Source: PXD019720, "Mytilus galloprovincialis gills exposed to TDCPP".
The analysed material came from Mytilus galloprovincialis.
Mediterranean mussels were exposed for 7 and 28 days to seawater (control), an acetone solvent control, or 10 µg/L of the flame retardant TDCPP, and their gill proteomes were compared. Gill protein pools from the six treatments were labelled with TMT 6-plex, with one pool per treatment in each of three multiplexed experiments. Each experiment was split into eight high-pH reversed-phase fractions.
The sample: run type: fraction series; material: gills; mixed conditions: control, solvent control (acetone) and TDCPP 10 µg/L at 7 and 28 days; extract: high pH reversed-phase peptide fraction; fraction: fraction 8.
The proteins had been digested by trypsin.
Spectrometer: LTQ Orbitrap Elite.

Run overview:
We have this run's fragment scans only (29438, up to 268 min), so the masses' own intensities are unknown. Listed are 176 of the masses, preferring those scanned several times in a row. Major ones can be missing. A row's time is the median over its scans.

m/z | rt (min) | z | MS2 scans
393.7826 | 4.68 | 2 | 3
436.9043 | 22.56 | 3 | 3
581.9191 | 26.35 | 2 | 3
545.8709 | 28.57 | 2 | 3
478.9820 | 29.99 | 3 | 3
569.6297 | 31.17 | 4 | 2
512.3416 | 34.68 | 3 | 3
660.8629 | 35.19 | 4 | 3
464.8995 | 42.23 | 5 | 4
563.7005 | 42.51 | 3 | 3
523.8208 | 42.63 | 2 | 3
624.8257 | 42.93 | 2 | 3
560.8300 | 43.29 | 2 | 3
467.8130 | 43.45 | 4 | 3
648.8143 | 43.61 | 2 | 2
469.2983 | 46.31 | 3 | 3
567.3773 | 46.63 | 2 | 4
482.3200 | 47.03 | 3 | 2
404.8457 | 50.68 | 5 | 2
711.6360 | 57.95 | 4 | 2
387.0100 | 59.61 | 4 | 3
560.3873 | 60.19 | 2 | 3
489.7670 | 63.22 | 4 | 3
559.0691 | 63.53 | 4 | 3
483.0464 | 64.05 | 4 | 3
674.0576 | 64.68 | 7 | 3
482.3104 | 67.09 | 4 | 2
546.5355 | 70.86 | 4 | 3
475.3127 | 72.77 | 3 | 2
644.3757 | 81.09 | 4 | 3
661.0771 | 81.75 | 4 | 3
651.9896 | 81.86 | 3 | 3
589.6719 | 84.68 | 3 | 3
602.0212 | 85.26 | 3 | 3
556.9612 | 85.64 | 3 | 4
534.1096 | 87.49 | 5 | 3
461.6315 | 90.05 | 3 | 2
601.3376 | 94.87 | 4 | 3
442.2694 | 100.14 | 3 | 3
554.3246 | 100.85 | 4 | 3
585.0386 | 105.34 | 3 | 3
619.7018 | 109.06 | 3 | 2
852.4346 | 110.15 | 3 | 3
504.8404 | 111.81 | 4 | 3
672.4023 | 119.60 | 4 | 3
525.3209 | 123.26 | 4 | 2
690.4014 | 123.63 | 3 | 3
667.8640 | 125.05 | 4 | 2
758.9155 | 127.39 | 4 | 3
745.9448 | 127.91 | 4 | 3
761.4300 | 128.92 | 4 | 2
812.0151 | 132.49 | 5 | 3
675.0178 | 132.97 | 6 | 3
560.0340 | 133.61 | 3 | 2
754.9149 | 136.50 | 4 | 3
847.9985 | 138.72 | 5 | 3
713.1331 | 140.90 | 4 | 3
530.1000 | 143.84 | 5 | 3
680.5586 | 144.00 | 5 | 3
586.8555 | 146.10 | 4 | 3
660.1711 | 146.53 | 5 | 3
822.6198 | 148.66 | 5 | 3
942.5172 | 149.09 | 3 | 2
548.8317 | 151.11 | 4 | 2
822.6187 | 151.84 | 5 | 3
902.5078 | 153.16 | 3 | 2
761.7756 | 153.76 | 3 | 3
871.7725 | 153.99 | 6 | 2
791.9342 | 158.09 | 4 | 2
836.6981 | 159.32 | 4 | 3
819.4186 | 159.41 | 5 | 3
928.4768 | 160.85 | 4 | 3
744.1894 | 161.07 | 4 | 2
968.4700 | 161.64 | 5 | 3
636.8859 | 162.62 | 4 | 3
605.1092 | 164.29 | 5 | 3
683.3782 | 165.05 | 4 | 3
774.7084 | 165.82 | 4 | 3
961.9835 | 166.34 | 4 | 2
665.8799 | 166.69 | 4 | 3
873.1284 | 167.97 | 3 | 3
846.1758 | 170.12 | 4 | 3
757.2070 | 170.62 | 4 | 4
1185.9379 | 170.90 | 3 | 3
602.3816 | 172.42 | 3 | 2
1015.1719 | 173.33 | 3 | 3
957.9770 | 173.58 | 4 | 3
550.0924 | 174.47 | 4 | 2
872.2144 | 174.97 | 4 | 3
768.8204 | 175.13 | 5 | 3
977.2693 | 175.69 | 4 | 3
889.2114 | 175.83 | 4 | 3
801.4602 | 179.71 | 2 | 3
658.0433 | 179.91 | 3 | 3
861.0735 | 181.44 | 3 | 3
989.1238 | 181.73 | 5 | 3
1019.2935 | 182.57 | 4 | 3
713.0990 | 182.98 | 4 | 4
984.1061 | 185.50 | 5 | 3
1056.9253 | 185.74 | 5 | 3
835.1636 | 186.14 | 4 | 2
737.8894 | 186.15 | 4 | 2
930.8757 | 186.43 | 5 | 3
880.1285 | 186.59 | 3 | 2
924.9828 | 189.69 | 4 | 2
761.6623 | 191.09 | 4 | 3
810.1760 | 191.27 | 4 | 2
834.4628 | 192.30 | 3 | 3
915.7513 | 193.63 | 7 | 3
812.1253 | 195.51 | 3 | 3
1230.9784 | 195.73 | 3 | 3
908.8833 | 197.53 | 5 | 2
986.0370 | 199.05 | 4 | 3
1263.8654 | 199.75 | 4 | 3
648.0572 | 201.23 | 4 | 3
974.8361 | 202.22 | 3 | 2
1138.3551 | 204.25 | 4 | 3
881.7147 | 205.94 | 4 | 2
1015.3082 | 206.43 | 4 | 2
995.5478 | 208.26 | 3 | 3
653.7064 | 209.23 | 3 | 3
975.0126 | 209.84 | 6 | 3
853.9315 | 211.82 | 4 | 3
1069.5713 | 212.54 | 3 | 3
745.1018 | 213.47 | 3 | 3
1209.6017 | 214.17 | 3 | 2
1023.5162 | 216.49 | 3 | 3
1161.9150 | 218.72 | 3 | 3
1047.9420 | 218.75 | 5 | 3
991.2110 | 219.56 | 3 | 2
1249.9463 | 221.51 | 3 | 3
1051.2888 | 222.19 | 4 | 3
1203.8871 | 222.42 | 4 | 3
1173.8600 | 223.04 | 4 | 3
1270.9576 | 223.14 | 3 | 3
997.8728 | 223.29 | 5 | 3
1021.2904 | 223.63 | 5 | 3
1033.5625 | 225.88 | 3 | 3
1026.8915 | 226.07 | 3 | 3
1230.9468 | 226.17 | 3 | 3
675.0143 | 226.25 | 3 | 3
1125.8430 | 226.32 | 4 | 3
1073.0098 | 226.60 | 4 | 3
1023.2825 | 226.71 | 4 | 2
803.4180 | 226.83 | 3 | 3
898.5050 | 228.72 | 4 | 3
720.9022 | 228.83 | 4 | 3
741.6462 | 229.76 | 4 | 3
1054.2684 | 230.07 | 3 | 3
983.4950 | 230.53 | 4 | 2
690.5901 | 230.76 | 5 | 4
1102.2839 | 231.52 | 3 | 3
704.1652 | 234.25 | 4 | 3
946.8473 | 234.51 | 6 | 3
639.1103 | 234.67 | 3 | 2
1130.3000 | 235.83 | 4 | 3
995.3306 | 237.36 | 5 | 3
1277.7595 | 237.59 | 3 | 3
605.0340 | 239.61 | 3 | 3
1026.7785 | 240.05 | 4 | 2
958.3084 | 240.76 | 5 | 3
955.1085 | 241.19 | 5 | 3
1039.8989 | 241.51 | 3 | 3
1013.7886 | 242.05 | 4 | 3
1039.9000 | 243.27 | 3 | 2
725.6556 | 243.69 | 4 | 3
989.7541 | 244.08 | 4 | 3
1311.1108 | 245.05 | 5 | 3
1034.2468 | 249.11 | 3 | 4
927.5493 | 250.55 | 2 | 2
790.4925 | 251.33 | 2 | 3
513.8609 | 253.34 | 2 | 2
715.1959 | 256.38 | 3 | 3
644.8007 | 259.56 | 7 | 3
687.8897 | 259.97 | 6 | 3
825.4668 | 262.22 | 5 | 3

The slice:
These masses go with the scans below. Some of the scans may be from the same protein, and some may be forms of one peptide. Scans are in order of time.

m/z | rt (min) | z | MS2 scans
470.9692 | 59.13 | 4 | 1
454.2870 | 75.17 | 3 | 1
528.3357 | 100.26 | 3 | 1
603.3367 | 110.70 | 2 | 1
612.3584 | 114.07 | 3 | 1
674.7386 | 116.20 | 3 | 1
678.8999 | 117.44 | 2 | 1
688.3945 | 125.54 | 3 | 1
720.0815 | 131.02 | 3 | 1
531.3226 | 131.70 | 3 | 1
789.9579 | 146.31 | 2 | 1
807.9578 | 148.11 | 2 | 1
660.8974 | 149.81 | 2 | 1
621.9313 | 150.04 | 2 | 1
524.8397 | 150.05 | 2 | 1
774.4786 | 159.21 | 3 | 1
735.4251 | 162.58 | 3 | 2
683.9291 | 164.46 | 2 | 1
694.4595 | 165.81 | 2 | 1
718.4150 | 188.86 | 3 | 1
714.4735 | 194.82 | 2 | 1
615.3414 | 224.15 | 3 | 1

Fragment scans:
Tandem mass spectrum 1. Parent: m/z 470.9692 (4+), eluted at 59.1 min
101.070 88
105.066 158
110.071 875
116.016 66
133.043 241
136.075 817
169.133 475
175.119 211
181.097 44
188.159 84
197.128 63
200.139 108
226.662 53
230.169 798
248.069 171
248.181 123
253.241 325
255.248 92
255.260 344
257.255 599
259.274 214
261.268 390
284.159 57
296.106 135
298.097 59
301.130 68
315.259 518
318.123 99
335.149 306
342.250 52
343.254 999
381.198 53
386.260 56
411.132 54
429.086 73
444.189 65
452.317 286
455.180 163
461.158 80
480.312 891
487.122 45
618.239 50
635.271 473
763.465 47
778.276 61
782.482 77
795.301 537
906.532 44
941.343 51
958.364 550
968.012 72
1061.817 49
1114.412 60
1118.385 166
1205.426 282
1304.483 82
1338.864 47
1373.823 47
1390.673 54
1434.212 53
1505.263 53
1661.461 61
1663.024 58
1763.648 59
Proposed sequence: [+229.1629]-LHPVSC[+57.0215]YC[+57.0215]YHC[+57.0215]R (confident, 99%)
Protein: Myticin C (MGAL_10B094627, A0A8B6HCT9)
Matched peaks: imm H (110.071), imm C(cam) (133.043), imm Y (136.075), internal PV-CO (169.133), y1 (175.119), internal PV (197.128), tag ion (230.169), internal SC[+57.0215] (248.069), internal PVS (284.159), internal HC[+57.0215] (298.097), internal YH (301.130), a1 (315.259), y2-NH3 (318.123), y2 (335.149), b1 (343.254), internal SC[+57.0215]Y (411.132), internal PVSC[+57.0215] (444.189), a2 (452.317), y3-NH3 (455.180), internal C[+57.0215]YH (461.158), b2 (480.312), y4-NH3 (618.239), y4 (635.271), b5 (763.465), y5-NH3 (778.276), y5 (795.301), y6-NH3 (941.343), y6 (958.364), y7 (1118.385), y8 (1205.426), y9 (1304.483)

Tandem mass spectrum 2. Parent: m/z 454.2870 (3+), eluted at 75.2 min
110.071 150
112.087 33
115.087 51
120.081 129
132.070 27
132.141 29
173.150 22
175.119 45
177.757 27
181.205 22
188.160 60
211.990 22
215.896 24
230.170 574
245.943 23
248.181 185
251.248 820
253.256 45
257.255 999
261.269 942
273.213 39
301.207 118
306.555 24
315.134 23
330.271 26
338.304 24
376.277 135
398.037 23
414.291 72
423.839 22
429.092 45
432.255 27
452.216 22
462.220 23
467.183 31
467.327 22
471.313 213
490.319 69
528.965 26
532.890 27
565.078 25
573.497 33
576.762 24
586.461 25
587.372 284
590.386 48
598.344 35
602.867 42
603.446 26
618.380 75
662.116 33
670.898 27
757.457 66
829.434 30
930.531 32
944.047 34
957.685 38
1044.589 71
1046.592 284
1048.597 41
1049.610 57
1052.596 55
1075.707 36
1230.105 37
Proposed sequence: [+229.1629]-AIGFRPNK[+229.1629] (confident, 98%)
Protein: Laminin, alpha 3/5 (MGAL_10B077704, A0A8B6G9Q8)
Matched peaks: imm R-NH3 (112.087), imm F (120.081), tag ion (230.170), a1 (273.213), b1 (301.207), y1 (376.277), b2 (414.291), b3 (471.313), y2 (490.319), y3 (587.372), a4 (590.386), b4 (618.380), b5-NH3 (757.457), y6-NH3 (930.531)

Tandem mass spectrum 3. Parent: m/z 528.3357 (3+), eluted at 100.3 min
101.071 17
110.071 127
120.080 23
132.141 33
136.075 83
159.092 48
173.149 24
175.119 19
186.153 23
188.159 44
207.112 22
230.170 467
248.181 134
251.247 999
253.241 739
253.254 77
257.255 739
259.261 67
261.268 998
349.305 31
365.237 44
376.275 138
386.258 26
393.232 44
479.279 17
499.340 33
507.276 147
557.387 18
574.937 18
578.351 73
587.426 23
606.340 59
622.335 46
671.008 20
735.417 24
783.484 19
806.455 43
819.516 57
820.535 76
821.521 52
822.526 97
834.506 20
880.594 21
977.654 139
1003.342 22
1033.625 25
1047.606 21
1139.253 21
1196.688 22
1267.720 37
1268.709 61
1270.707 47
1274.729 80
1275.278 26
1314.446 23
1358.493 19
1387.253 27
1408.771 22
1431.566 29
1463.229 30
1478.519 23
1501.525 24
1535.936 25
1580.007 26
Proposed sequence: [+229.1629]-YNVPFK[+229.1629]K[+229.1629] (fairly confident, 90%)
Protein: Dynein heavy chain, axonemal (MGAL_10B002493, A0A8B6FN07)
Matched peaks: imm F (120.080), imm Y (136.075), tag ion (230.170), a1 (365.237), y1 (376.275), b1 (393.232), a2 (479.279), b2 (507.276), a3 (578.351), b3 (606.340), y3 (880.594), y4 (977.654)

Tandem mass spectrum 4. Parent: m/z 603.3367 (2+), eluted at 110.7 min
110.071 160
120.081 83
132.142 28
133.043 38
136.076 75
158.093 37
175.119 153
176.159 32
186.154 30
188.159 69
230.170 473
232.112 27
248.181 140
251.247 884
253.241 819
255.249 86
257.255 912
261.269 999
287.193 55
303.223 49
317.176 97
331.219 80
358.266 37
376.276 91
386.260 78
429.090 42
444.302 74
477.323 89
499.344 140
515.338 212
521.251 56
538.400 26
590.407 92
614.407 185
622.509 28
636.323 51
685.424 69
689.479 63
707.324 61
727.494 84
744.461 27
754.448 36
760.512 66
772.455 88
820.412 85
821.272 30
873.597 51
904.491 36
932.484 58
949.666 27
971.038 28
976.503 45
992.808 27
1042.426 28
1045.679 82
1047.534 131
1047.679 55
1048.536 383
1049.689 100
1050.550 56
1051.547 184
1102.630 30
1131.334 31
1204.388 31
Proposed sequence: [+229.1629]-GVIWSC[+57.0215]VR (fairly confident, 90%)
Protein: Dynein heavy chain, axonemal (MGAL_10B002493, A0A8B6FN07)
Matched peaks: imm C(cam) (133.043), y1-NH3 (158.093), y1 (175.119), tag ion (230.170), b1 (287.193), a2 (358.266), b2 (386.260), b3 (499.344), y4 (521.251), b4 (685.424), y5 (707.324), a5 (744.461), b5-H2O (754.448), b5 (772.455), y6 (820.412), a6 (904.491), b6 (932.484)

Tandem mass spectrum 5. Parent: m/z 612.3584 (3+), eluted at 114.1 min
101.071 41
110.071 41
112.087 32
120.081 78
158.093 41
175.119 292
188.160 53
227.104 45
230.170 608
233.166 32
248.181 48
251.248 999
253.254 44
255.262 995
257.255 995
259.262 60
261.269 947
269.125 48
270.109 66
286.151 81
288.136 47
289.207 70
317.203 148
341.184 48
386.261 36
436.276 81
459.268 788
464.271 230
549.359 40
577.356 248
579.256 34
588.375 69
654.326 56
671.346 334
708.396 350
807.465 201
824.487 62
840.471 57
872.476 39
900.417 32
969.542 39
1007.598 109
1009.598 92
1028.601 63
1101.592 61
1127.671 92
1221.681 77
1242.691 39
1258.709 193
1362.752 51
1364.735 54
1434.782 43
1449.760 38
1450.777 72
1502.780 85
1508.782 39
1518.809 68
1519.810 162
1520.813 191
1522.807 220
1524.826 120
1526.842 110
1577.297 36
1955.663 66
Proposed sequence: [+229.1629]-SFIMVK[+229.1629]PDGVQR (confident, 99%)
Protein: Nucleoside diphosphate kinase (MGAL_10B040864, A0A8B6EKU7)
Matched peaks: imm Q (101.071), imm R-NH3 (112.087), imm F (120.081), y1-NH3 (158.093), y1 (175.119), tag ion (230.170), internal PDG (270.109), y2-NH3 (286.151), a1 (289.207), b1 (317.203), a2 (436.276), y4 (459.268), b2 (464.271), a3 (549.359), b3 (577.356), internal MVK[+229.1629] (588.375), y6-NH3 (654.326), y6 (671.346), b4 (708.396), b5 (807.465), y7 (1028.601), y8 (1127.671), y9 (1258.709)

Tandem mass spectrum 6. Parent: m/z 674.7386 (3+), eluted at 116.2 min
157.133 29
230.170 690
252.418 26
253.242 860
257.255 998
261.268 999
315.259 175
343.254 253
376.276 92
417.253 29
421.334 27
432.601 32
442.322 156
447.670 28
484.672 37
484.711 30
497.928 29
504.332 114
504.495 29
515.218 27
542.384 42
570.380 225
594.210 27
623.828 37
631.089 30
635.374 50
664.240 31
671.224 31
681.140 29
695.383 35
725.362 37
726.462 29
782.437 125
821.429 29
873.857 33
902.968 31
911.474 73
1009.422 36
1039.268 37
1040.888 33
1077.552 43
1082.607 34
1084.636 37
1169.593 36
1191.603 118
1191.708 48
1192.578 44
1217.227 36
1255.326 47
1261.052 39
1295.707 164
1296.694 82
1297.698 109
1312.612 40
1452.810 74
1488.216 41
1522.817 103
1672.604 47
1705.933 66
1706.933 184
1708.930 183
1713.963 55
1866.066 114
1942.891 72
Proposed sequence: [+229.1629]-LVQPSK[+229.1629]EFMQK[+229.1629] (confident, 99%)
Protein: Nucleoside diphosphate kinase (MGAL_10B040864, A0A8B6EKU7)
Matched peaks: tag ion (230.170), a1 (315.259), b1 (343.254), y1 (376.276), b2 (442.322), y2 (504.332), a3 (542.384), b3 (570.380), y3 (635.374), y4 (782.437), y5 (911.474), y8 (1452.810)

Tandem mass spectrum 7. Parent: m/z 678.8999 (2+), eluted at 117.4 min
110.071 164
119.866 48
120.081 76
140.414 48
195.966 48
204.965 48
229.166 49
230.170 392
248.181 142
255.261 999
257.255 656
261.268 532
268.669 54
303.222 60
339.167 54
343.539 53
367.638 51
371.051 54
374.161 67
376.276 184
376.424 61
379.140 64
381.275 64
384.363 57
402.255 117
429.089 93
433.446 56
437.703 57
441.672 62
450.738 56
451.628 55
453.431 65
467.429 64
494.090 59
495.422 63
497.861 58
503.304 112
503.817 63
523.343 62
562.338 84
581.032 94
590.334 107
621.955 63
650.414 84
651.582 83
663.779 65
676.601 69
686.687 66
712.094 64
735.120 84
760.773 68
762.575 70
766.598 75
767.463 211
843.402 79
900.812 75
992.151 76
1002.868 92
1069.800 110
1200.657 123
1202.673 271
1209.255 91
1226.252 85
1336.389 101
Proposed sequence: [+229.1629]-TATSPFFK[+229.1629] (fairly confident, 90%)
Protein: ZP domain-containing protein (MGAL_10B089244, A0A8B6GJD2)
Matched peaks: imm F (120.081), tag ion (230.170), a1 (303.222), y1 (376.276), b2 (402.255), b3 (503.304), y2 (523.343), a4 (562.338), b4 (590.334), y4 (767.463)

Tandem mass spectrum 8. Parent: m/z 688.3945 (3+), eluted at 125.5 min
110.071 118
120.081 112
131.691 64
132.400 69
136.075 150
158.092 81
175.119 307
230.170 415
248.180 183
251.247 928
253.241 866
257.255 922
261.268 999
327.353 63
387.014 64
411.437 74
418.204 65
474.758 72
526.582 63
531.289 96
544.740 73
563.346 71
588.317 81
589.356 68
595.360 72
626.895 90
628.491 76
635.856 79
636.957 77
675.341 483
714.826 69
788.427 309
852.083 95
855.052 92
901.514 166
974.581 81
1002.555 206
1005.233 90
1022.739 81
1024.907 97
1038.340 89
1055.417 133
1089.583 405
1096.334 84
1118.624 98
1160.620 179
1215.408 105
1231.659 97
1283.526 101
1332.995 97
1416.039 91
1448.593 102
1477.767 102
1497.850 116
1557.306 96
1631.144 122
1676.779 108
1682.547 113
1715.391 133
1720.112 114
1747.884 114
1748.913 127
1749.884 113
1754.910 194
Proposed sequence: [+229.1629]-K[+229.1629]MNAASTLISGLGGER (confident, 99%)
Protein: Dynein heavy chain, axonemal (MGAL_10B002493, A0A8B6FN07)
Matched peaks: y1-NH3 (158.092), y1 (175.119), tag ion (230.170), y4 (418.204), y5 (531.289), y6 (588.317), y7 (675.341), y8 (788.427), y9 (901.514), b5 (974.581), y10 (1002.555), y11 (1089.583), y12 (1160.620), y13 (1231.659)

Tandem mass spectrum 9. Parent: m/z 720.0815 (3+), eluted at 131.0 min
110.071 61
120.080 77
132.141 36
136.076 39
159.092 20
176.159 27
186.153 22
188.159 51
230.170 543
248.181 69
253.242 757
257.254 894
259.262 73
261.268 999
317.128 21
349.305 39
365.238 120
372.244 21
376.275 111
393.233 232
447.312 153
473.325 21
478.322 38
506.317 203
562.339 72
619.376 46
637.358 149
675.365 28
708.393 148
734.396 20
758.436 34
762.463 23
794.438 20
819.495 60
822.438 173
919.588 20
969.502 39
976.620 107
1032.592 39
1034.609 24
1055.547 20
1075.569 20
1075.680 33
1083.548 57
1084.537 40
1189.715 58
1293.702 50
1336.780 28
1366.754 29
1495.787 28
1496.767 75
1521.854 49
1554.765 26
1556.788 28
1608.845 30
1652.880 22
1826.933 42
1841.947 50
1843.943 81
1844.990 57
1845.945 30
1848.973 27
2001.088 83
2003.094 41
Proposed sequence: [+229.1629]-YIMANFNVGK[+229.1629]DAK[+229.1629] (confident, 99%)
Protein: Histone H1/5 (MGAL_10B020906, A0A8B6HL96)
Matched peaks: imm F (120.080), imm Y (136.076), tag ion (230.170), internal MAN (317.128), a1 (365.238), y1 (376.275), b1 (393.233), y2 (447.312), a2 (478.322), b2 (506.317), y3 (562.339), b3 (637.358), b4 (708.393), a5 (794.438), b5 (822.438), y4 (919.588), b6 (969.502), y5 (976.620), a7 (1055.547), y6 (1075.680), b7 (1083.548), y7 (1189.715), y8 (1336.780)

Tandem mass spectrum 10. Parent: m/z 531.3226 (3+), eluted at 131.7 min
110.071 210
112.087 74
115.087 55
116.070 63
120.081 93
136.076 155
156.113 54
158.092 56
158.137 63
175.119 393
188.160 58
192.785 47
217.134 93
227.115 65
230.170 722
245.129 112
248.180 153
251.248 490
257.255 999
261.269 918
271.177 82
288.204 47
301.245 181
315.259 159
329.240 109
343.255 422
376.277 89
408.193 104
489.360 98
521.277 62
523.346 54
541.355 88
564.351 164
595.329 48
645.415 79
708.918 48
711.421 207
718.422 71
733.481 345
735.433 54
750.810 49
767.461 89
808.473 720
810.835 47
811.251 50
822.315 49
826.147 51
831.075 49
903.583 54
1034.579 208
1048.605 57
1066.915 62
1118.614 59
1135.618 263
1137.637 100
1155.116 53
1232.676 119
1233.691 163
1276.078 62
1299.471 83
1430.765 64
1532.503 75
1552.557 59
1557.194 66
Proposed sequence: [+229.1629]-LPTSRPFYLLR (confident, 99%)
Protein: a variant or close relative of Apextrin C-terminal domain-containing protein (MGAL_10B084002, A0A8B6DXX6)
Matched peaks: imm R-NH3 (112.087), imm F (120.081), imm Y (136.076), y1-NH3 (158.092), y1 (175.119), tag ion (230.170), y2-NH3 (271.177), y2 (288.204), a1 (315.259), b1 (343.255), internal PFY (408.193), internal PFYL (521.277), b3-H2O (523.346), b3 (541.355), y4 (564.351), y5 (711.421), b5-NH3 (767.461), y6 (808.473), y8-NH3 (1034.579), y9-NH3 (1135.618), y10-NH3 (1232.676)

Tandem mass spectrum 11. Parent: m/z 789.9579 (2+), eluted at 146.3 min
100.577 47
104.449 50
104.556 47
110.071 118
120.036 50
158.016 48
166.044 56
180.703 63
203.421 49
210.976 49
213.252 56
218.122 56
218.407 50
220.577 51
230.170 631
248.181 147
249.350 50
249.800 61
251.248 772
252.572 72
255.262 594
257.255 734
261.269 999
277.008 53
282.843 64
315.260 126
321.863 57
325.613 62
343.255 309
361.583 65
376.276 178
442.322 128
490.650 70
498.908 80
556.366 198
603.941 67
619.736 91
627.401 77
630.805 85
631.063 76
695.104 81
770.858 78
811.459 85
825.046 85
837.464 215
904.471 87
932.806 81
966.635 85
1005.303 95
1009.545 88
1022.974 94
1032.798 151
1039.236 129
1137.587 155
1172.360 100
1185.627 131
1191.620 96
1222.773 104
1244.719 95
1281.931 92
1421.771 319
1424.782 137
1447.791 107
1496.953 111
Proposed sequence: [+229.1629]-LVNWSC[+57.0215]TLK[+229.1629] (fairly confident, 95%)
Protein: valine--tRNA ligase (MGAL_10B045421, A0A8B6H0F3)
Matched peaks: tag ion (230.170), a1 (315.260), b1 (343.255), y1 (376.276), b2 (442.322), b3 (556.366), b5-H2O (811.459), y5 (837.464), y7 (1137.587), b8-H2O (1185.627)

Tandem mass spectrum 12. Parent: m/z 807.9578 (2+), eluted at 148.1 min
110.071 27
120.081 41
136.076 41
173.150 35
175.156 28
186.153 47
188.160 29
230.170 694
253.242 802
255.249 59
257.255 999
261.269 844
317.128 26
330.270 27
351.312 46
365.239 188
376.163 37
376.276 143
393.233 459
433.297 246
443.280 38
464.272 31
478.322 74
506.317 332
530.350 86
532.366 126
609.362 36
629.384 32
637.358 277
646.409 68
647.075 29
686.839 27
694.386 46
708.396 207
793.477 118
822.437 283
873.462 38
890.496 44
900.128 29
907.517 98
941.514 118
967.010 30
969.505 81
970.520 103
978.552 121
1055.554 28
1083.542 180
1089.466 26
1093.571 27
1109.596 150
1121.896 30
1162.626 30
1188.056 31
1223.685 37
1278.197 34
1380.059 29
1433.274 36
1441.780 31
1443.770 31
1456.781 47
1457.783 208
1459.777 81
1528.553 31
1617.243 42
Compared with scan 9, this peptide measures about 543.32 Da lighter. Recurring here: that scan's b1, b2, b3, b4, b5, b6, b7 and y1. Moved by the same mass: that scan's y5 to 433.297 (y2 here), y6 to 532.366 (y3 here), y7 to 646.409 (y4 here).
Proposed sequence: [+229.1629]-YIMANFNVGK[+229.1629] (confident, 99%)
Protein: Histone H1/5 (MGAL_10B020906, A0A8B6HL96)
Matched peaks: imm F (120.081), imm Y (136.076), tag ion (230.170), internal MAN (317.128), a1 (365.239), internal NFN (376.163), y1 (376.276), b1 (393.233), y2 (433.297), a2 (478.322), b2 (506.317), y3 (532.366), a3 (609.362), y4-NH3 (629.384), b3 (637.358), y4 (646.409), b4 (708.396), y5 (793.477), b5 (822.437), y6-NH3 (890.496), y6 (907.517), a6 (941.514), b6 (969.505), y7 (978.552), a7 (1055.554), b7 (1083.542), y8 (1109.596)

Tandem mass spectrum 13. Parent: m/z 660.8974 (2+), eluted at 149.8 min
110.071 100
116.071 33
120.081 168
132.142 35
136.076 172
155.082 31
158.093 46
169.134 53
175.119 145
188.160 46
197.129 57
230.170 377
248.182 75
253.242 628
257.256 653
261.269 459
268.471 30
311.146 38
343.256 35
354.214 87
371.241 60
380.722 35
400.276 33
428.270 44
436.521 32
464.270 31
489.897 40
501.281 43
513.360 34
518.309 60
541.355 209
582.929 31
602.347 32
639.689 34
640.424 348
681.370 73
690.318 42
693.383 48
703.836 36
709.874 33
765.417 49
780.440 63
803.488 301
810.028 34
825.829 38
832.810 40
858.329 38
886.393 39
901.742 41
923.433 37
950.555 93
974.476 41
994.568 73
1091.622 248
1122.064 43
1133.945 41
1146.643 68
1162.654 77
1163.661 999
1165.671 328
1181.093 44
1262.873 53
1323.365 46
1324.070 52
Proposed sequence: [+229.1629]-PTLVYFPVR (confident, 99%)
Protein: glutathione transferase (MGAL_10B017881, A0A8B6DSG8)
Matched peaks: imm F (120.081), imm Y (136.076), y1-NH3 (158.093), y1 (175.119), tag ion (230.170), y3-NH3 (354.214), y3 (371.241), a2 (400.276), b2 (428.270), y4-NH3 (501.281), a3 (513.360), y4 (518.309), b3 (541.355), b4 (640.424), y5 (681.370), y6 (780.440), b5 (803.488), b6 (950.555), y8 (994.568)

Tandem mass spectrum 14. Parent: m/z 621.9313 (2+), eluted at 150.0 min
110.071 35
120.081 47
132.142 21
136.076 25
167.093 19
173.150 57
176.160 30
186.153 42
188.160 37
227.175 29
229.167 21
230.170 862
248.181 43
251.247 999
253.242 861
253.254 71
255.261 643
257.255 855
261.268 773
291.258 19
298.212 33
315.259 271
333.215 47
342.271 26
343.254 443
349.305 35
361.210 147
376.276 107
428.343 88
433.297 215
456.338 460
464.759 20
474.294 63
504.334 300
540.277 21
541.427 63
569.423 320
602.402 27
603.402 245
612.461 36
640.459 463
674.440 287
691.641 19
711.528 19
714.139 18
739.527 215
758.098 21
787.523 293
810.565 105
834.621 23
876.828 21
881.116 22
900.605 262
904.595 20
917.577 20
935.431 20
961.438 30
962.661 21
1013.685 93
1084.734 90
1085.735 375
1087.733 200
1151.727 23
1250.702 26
Proposed sequence: [+229.1629]-LLLAVAGK[+229.1629] (confident, 99%)
Protein: Prostaglandin-H2 D-isomerase / glutathione transferase (MGAL_10B007051, A0A8B6CQI6)
Matched peaks: tag ion (230.170), internal LLA (298.212), a1 (315.259), b1 (343.254), y1 (376.276), a2 (428.343), y2 (433.297), b2 (456.338), y3 (504.334), a3 (541.427), b3 (569.423), y4 (603.402), a4 (612.461), b4 (640.459), y5 (674.440), a5 (711.528), b5 (739.527), y6 (787.523), b6 (810.565), y7 (900.605)

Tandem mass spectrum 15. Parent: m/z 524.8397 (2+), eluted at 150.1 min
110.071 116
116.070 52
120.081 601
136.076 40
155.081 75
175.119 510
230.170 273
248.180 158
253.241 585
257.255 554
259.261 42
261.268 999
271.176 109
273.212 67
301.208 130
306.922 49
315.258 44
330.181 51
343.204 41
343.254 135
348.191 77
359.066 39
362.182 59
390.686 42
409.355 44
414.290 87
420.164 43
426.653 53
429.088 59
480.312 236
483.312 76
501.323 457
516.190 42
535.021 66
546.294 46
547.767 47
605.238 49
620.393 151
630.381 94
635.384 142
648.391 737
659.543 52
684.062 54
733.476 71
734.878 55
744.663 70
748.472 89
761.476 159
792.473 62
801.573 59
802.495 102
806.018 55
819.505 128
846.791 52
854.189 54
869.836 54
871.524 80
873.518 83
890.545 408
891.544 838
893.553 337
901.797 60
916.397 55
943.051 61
Proposed sequence: [+229.1629]-ALSFILR (doubtful, 30%); else [+229.1629]-AISFLLR (doubtful, 30%); else [+229.1629]-ALSFLLR (doubtful, 30%)
Protein: 2'-phosphotransferase (MGAL_10B027721, A0A8B6EGW8)
Matched peaks under the best match: imm F (120.081), y1 (175.119), tag ion (230.170), y2-NH3 (271.176), a1 (273.212), b1 (301.208), internal LSF-H2O (330.181), internal LSF (348.191), b2 (414.290), b3-H2O (483.312), b3 (501.323), a4 (620.393), b4-H2O (630.381), y5 (635.384), b4 (648.391), a5 (733.476), y6 (748.472), b5 (761.476)

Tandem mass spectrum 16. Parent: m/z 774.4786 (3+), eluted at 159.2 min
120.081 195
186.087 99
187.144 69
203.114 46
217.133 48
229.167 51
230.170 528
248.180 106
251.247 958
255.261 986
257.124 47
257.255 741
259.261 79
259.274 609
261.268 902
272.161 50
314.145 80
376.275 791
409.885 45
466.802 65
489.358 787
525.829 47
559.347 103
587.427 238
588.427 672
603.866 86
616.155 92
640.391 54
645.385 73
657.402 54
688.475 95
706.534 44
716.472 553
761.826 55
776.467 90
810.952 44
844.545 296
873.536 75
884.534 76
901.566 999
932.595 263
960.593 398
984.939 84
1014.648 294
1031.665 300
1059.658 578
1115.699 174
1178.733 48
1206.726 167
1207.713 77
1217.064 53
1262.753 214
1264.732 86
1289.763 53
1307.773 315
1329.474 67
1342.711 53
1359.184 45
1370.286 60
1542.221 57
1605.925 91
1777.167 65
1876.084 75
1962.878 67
Proposed sequence: [+229.1629]-K[+229.1629]EPFVFTLGAGQVIK[+229.1629] (confident, 99%)
Protein: peptidylprolyl isomerase (AM593_10491, A0A3R5TR15)
Matched peaks: imm F (120.081), internal GQ (186.087), tag ion (230.170), internal AGQ (257.124), internal TLG (272.161), internal GAGQ (314.145), y1 (376.275), y2 (489.358), b1 (587.427), y3 (588.427), b6++ (603.866), b7-H2O++ (645.385), a2 (688.475), b2 (716.472), y6 (844.545), y7-NH3 (884.534), y7 (901.566), a4 (932.595), b4 (960.593), y8 (1014.648), a5 (1031.665), b5 (1059.658), y9 (1115.699), a6 (1178.733), b6 (1206.726), y10 (1262.753), b7-H2O (1289.763), b7 (1307.773), b11 (1605.925)

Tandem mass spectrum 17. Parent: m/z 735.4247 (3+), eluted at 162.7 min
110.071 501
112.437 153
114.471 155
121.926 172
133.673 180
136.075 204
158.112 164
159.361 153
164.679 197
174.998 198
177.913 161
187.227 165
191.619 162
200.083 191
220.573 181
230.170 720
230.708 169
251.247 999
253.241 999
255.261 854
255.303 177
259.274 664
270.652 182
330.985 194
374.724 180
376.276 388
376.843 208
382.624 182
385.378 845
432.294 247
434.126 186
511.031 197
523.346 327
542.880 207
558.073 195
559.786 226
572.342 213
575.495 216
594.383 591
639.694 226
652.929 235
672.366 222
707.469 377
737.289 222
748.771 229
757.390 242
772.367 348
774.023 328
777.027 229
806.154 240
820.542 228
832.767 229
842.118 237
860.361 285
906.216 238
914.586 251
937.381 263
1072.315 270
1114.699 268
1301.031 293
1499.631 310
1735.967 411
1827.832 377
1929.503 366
Proposed sequence: [+229.1629]-GHFTANQASQILLAFK[+229.1629] (fairly confident, 90%)
Protein: DUF4476 domain-containing protein (MGAL_10B066560, A0A8B6H7A5)
Matched peaks: imm H (110.071), tag ion (230.170), y1 (376.276), y2 (523.346), y3 (594.383), b4 (672.366), y4 (707.469), y5 (820.542)

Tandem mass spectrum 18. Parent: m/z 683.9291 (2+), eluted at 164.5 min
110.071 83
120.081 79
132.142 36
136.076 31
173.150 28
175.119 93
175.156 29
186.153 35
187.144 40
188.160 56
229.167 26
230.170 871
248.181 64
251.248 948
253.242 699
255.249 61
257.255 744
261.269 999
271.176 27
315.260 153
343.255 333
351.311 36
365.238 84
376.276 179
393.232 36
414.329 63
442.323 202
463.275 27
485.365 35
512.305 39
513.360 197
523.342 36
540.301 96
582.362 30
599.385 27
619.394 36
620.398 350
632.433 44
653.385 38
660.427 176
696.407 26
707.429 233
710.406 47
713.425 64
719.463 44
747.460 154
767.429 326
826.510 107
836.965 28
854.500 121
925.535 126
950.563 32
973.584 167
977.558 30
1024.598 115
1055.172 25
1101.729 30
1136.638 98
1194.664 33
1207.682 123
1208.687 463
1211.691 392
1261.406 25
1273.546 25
Proposed sequence: [+229.1629]-LVAFSPFK[+229.1629] (confident, 99%)
Protein: Nucleolar protein 56 (AM593_02179, A0A3L5TU74)
Matched peaks: imm F (120.081), tag ion (230.170), a1 (315.260), b1 (343.255), y1 (376.276), a2 (414.329), b2 (442.323), y6++ (463.275), a3 (485.365), b3 (513.360), y2 (523.342), y3 (620.398), a4 (632.433), b4 (660.427), y4 (707.429), a5 (719.463), b5 (747.460), b6-H2O (826.510), y5 (854.500), y6 (925.535), y7 (1024.598)

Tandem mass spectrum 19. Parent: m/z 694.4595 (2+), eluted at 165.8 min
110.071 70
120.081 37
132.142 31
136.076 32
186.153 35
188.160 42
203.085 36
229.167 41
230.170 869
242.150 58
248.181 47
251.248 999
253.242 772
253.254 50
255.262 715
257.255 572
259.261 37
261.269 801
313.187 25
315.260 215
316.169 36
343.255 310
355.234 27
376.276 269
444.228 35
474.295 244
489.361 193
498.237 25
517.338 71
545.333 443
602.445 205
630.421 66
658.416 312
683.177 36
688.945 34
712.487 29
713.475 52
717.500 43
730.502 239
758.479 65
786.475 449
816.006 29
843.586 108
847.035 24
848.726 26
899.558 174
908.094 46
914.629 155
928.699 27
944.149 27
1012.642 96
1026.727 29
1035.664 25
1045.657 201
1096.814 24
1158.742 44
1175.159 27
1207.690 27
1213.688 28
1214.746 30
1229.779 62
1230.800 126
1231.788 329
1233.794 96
Proposed sequence: [+229.1629]-IMAIQILK[+229.1629] (confident, 99%)
Protein: DUF4476 domain-containing protein (MGAL_10B066560, A0A8B6H7A5)
Matched peaks: tag ion (230.170), internal AIQ (313.187), a1 (315.260), internal MAI (316.169), b1 (343.255), internal IQI (355.234), y1 (376.276), internal MAIQ (444.228), b2 (474.295), y2 (489.361), a3 (517.338), b3 (545.333), y3 (602.445), a4 (630.421), b4 (658.416), y4-H2O (712.487), y4-NH3 (713.475), y4 (730.502), a5 (758.479), b5 (786.475), y5 (843.586), b6 (899.558), y6 (914.629), b7 (1012.642), y7 (1045.657)

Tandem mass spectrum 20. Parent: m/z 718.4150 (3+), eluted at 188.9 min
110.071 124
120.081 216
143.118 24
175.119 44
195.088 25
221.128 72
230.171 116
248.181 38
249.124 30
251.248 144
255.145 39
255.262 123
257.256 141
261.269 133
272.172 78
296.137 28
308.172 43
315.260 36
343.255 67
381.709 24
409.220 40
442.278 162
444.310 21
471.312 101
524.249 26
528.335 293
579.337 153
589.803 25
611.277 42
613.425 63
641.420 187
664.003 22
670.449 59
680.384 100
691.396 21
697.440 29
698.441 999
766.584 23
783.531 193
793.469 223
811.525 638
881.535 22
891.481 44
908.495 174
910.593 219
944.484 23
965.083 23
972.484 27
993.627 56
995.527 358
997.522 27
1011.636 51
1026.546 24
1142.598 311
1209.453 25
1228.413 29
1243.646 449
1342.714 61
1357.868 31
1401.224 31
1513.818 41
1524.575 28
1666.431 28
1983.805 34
Proposed sequence: [+229.1629]-IQGLGLVTFSDLTHGLPR (confident, 99%)
Protein: MORN repeat-containing protein 4 (MGAL_10B035086, A0A8B6GRF6)
Matched peaks: imm H (110.071), imm F (120.081), y1 (175.119), internal HG (195.088), internal TF-CO (221.128), tag ion (230.171), internal TF (249.124), y2-NH3 (255.145), y2 (272.172), internal THG (296.137), internal HGL (308.172), a1 (315.260), b1 (343.255), internal LTHG (409.220), y4 (442.278), b2 (471.312), b3 (528.335), y5 (579.337), a4 (613.425), b4 (641.420), a5 (670.449), y6 (680.384), b5 (698.441), a6 (783.531), y7 (793.469), b6 (811.525), y8 (908.495), b7 (910.593), b8-H2O (993.627), y9 (995.527), b8 (1011.636), y10 (1142.598), y11 (1243.646), y12 (1342.714)

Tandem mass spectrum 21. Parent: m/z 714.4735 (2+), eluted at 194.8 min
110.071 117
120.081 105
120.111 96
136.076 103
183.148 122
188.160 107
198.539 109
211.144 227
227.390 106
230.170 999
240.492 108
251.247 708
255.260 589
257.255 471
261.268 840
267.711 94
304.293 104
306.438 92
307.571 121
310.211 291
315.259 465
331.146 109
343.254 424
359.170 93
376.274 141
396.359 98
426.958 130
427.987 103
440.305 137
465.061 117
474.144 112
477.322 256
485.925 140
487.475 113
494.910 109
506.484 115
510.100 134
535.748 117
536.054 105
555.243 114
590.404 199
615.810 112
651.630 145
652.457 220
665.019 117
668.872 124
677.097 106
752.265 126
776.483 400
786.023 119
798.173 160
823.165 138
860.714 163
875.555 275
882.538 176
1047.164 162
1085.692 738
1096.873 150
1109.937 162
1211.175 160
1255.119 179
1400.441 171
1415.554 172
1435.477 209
Proposed sequence: [+229.1629]-LPLVWLTK[+229.1629] (confident, 99%)
Protein: Heat shock 70 kDa protein 12A (MGAL_10B064929, A0A8B6EAZ3)
Matched peaks: tag ion (230.170), internal PLV (310.211), a1 (315.259), b1 (343.254), y1 (376.274), b2 (440.305), y2 (477.322), y3 (590.404), b4 (652.457), y4 (776.483), y5 (875.555), y7 (1085.692)

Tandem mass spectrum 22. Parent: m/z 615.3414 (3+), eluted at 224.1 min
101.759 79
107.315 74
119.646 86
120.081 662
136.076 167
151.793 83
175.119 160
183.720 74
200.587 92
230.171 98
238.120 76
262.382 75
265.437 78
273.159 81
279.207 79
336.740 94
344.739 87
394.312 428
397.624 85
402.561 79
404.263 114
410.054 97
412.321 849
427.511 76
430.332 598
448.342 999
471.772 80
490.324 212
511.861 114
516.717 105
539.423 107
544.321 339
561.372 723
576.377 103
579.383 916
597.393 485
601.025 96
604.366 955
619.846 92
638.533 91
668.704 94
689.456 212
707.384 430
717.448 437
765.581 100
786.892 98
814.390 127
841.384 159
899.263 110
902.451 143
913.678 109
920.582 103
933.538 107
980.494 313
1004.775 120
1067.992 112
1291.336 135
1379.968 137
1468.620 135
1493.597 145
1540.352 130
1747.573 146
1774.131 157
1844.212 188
Proposed sequence: [+229.1629]-LFNLFC[+57.0215]LYGNVVR (confident, 99%)
Protein: Heterogeneous nuclear ribonucleoprotein L (MGAL_10B087621, A0A8B6DVD9)
Matched peaks: imm F (120.081), imm Y (136.076), y1 (175.119), tag ion (230.171), b2 (490.324), y5 (544.321), a3 (576.377), b3 (604.366), a4 (689.456), y6 (707.384), b4 (717.448), y8 (980.494)

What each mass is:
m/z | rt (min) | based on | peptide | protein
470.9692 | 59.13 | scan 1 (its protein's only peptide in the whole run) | [+229.1629]-LHPVSC[+57.0215]YC[+57.0215]YHC[+57.0215]R | Myticin C (A0A8B6HCT9) (rests on one peptide)
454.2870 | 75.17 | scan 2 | [+229.1629]-AIGFRPNK[+229.1629] | Laminin, alpha 3/5 (A0A8B6G9Q8)
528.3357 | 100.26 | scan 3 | [+229.1629]-YNVPFK[+229.1629]K[+229.1629] | Dynein heavy chain, axonemal (A0A8B6FN07)
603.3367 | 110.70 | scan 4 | [+229.1629]-GVIWSC[+57.0215]VR | Dynein heavy chain, axonemal (A0A8B6FN07)
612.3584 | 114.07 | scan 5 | [+229.1629]-SFIMVK[+229.1629]PDGVQR | Nucleoside diphosphate kinase (A0A8B6EKU7)
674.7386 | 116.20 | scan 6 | [+229.1629]-LVQPSK[+229.1629]EFMQK[+229.1629] | Nucleoside diphosphate kinase (A0A8B6EKU7)
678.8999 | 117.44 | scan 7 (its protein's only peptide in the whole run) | [+229.1629]-TATSPFFK[+229.1629] | ZP domain-containing protein (A0A8B6GJD2) (rests on one peptide)
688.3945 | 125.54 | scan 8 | [+229.1629]-K[+229.1629]MNAASTLISGLGGER | Dynein heavy chain, axonemal (A0A8B6FN07)
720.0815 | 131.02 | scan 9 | [+229.1629]-YIMANFNVGK[+229.1629]DAK[+229.1629] | Histone H1/5 (A0A8B6HL96)
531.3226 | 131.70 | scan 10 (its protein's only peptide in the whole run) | [+229.1629]-LPTSRPFYLLR | a variant or close relative of Apextrin C-terminal domain-containing protein (A0A8B6DXX6) (rests on one peptide)
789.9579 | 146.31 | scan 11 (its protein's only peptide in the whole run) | [+229.1629]-LVNWSC[+57.0215]TLK[+229.1629] | valine--tRNA ligase (A0A8B6H0F3) (rests on one peptide)
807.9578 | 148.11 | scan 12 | [+229.1629]-YIMANFNVGK[+229.1629] | Histone H1/5 (A0A8B6HL96)
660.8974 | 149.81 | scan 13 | [+229.1629]-PTLVYFPVR | glutathione transferase (A0A8B6DSG8)
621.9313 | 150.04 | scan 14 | [+229.1629]-LLLAVAGK[+229.1629] | Prostaglandin-H2 D-isomerase / glutathione transferase (A0A8B6CQI6)
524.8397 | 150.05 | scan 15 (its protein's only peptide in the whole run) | [+229.1629]-ALSFILR (I or L uncertain) | 2'-phosphotransferase (A0A8B6EGW8) (rests on one peptide)
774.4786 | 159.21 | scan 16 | [+229.1629]-K[+229.1629]EPFVFTLGAGQVIK[+229.1629] | peptidylprolyl isomerase (A0A3R5TR15)
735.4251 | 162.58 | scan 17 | [+229.1629]-GHFTANQASQILLAFK[+229.1629] | DUF4476 domain-containing protein (A0A8B6H7A5)
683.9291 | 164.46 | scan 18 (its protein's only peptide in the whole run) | [+229.1629]-LVAFSPFK[+229.1629] | Nucleolar protein 56 (A0A3L5TU74) (rests on one peptide)
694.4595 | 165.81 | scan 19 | [+229.1629]-IMAIQILK[+229.1629] | DUF4476 domain-containing protein (A0A8B6H7A5)
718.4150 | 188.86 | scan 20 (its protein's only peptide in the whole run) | [+229.1629]-IQGLGLVTFSDLTHGLPR | MORN repeat-containing protein 4 (A0A8B6GRF6) (rests on one peptide)
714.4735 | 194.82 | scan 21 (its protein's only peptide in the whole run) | [+229.1629]-LPLVWLTK[+229.1629] | Heat shock 70 kDa protein 12A (A0A8B6EAZ3) (rests on one peptide)
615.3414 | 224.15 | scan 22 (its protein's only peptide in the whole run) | [+229.1629]-LFNLFC[+57.0215]LYGNVVR | Heterogeneous nuclear ribonucleoprotein L (A0A8B6DVD9) (rests on one peptide)

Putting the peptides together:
- Scans 3, 4 and 8: 3 peptides of Dynein heavy chain, axonemal (MGAL_10B002493, A0A8B6FN07). These scans cover residues 969-975, 2826-2841 and 3577-3584 of its 3966 residues.
- Scans 5 and 6: 2 peptides of Nucleoside diphosphate kinase (MGAL_10B040864, A0A8B6EKU7). These scans cover residues 8-19 and 41-51 of its 166 residues.
- Scans 9 and 12: 2 peptides of Histone H1/5 (MGAL_10B020906, A0A8B6HL96). These scans cover residues 58-70 of its 192 residues.
- Scans 17 and 19: 2 peptides of DUF4476 domain-containing protein (MGAL_10B066560, A0A8B6H7A5). These scans cover residues 37-52 and 123-130 of its 258 residues.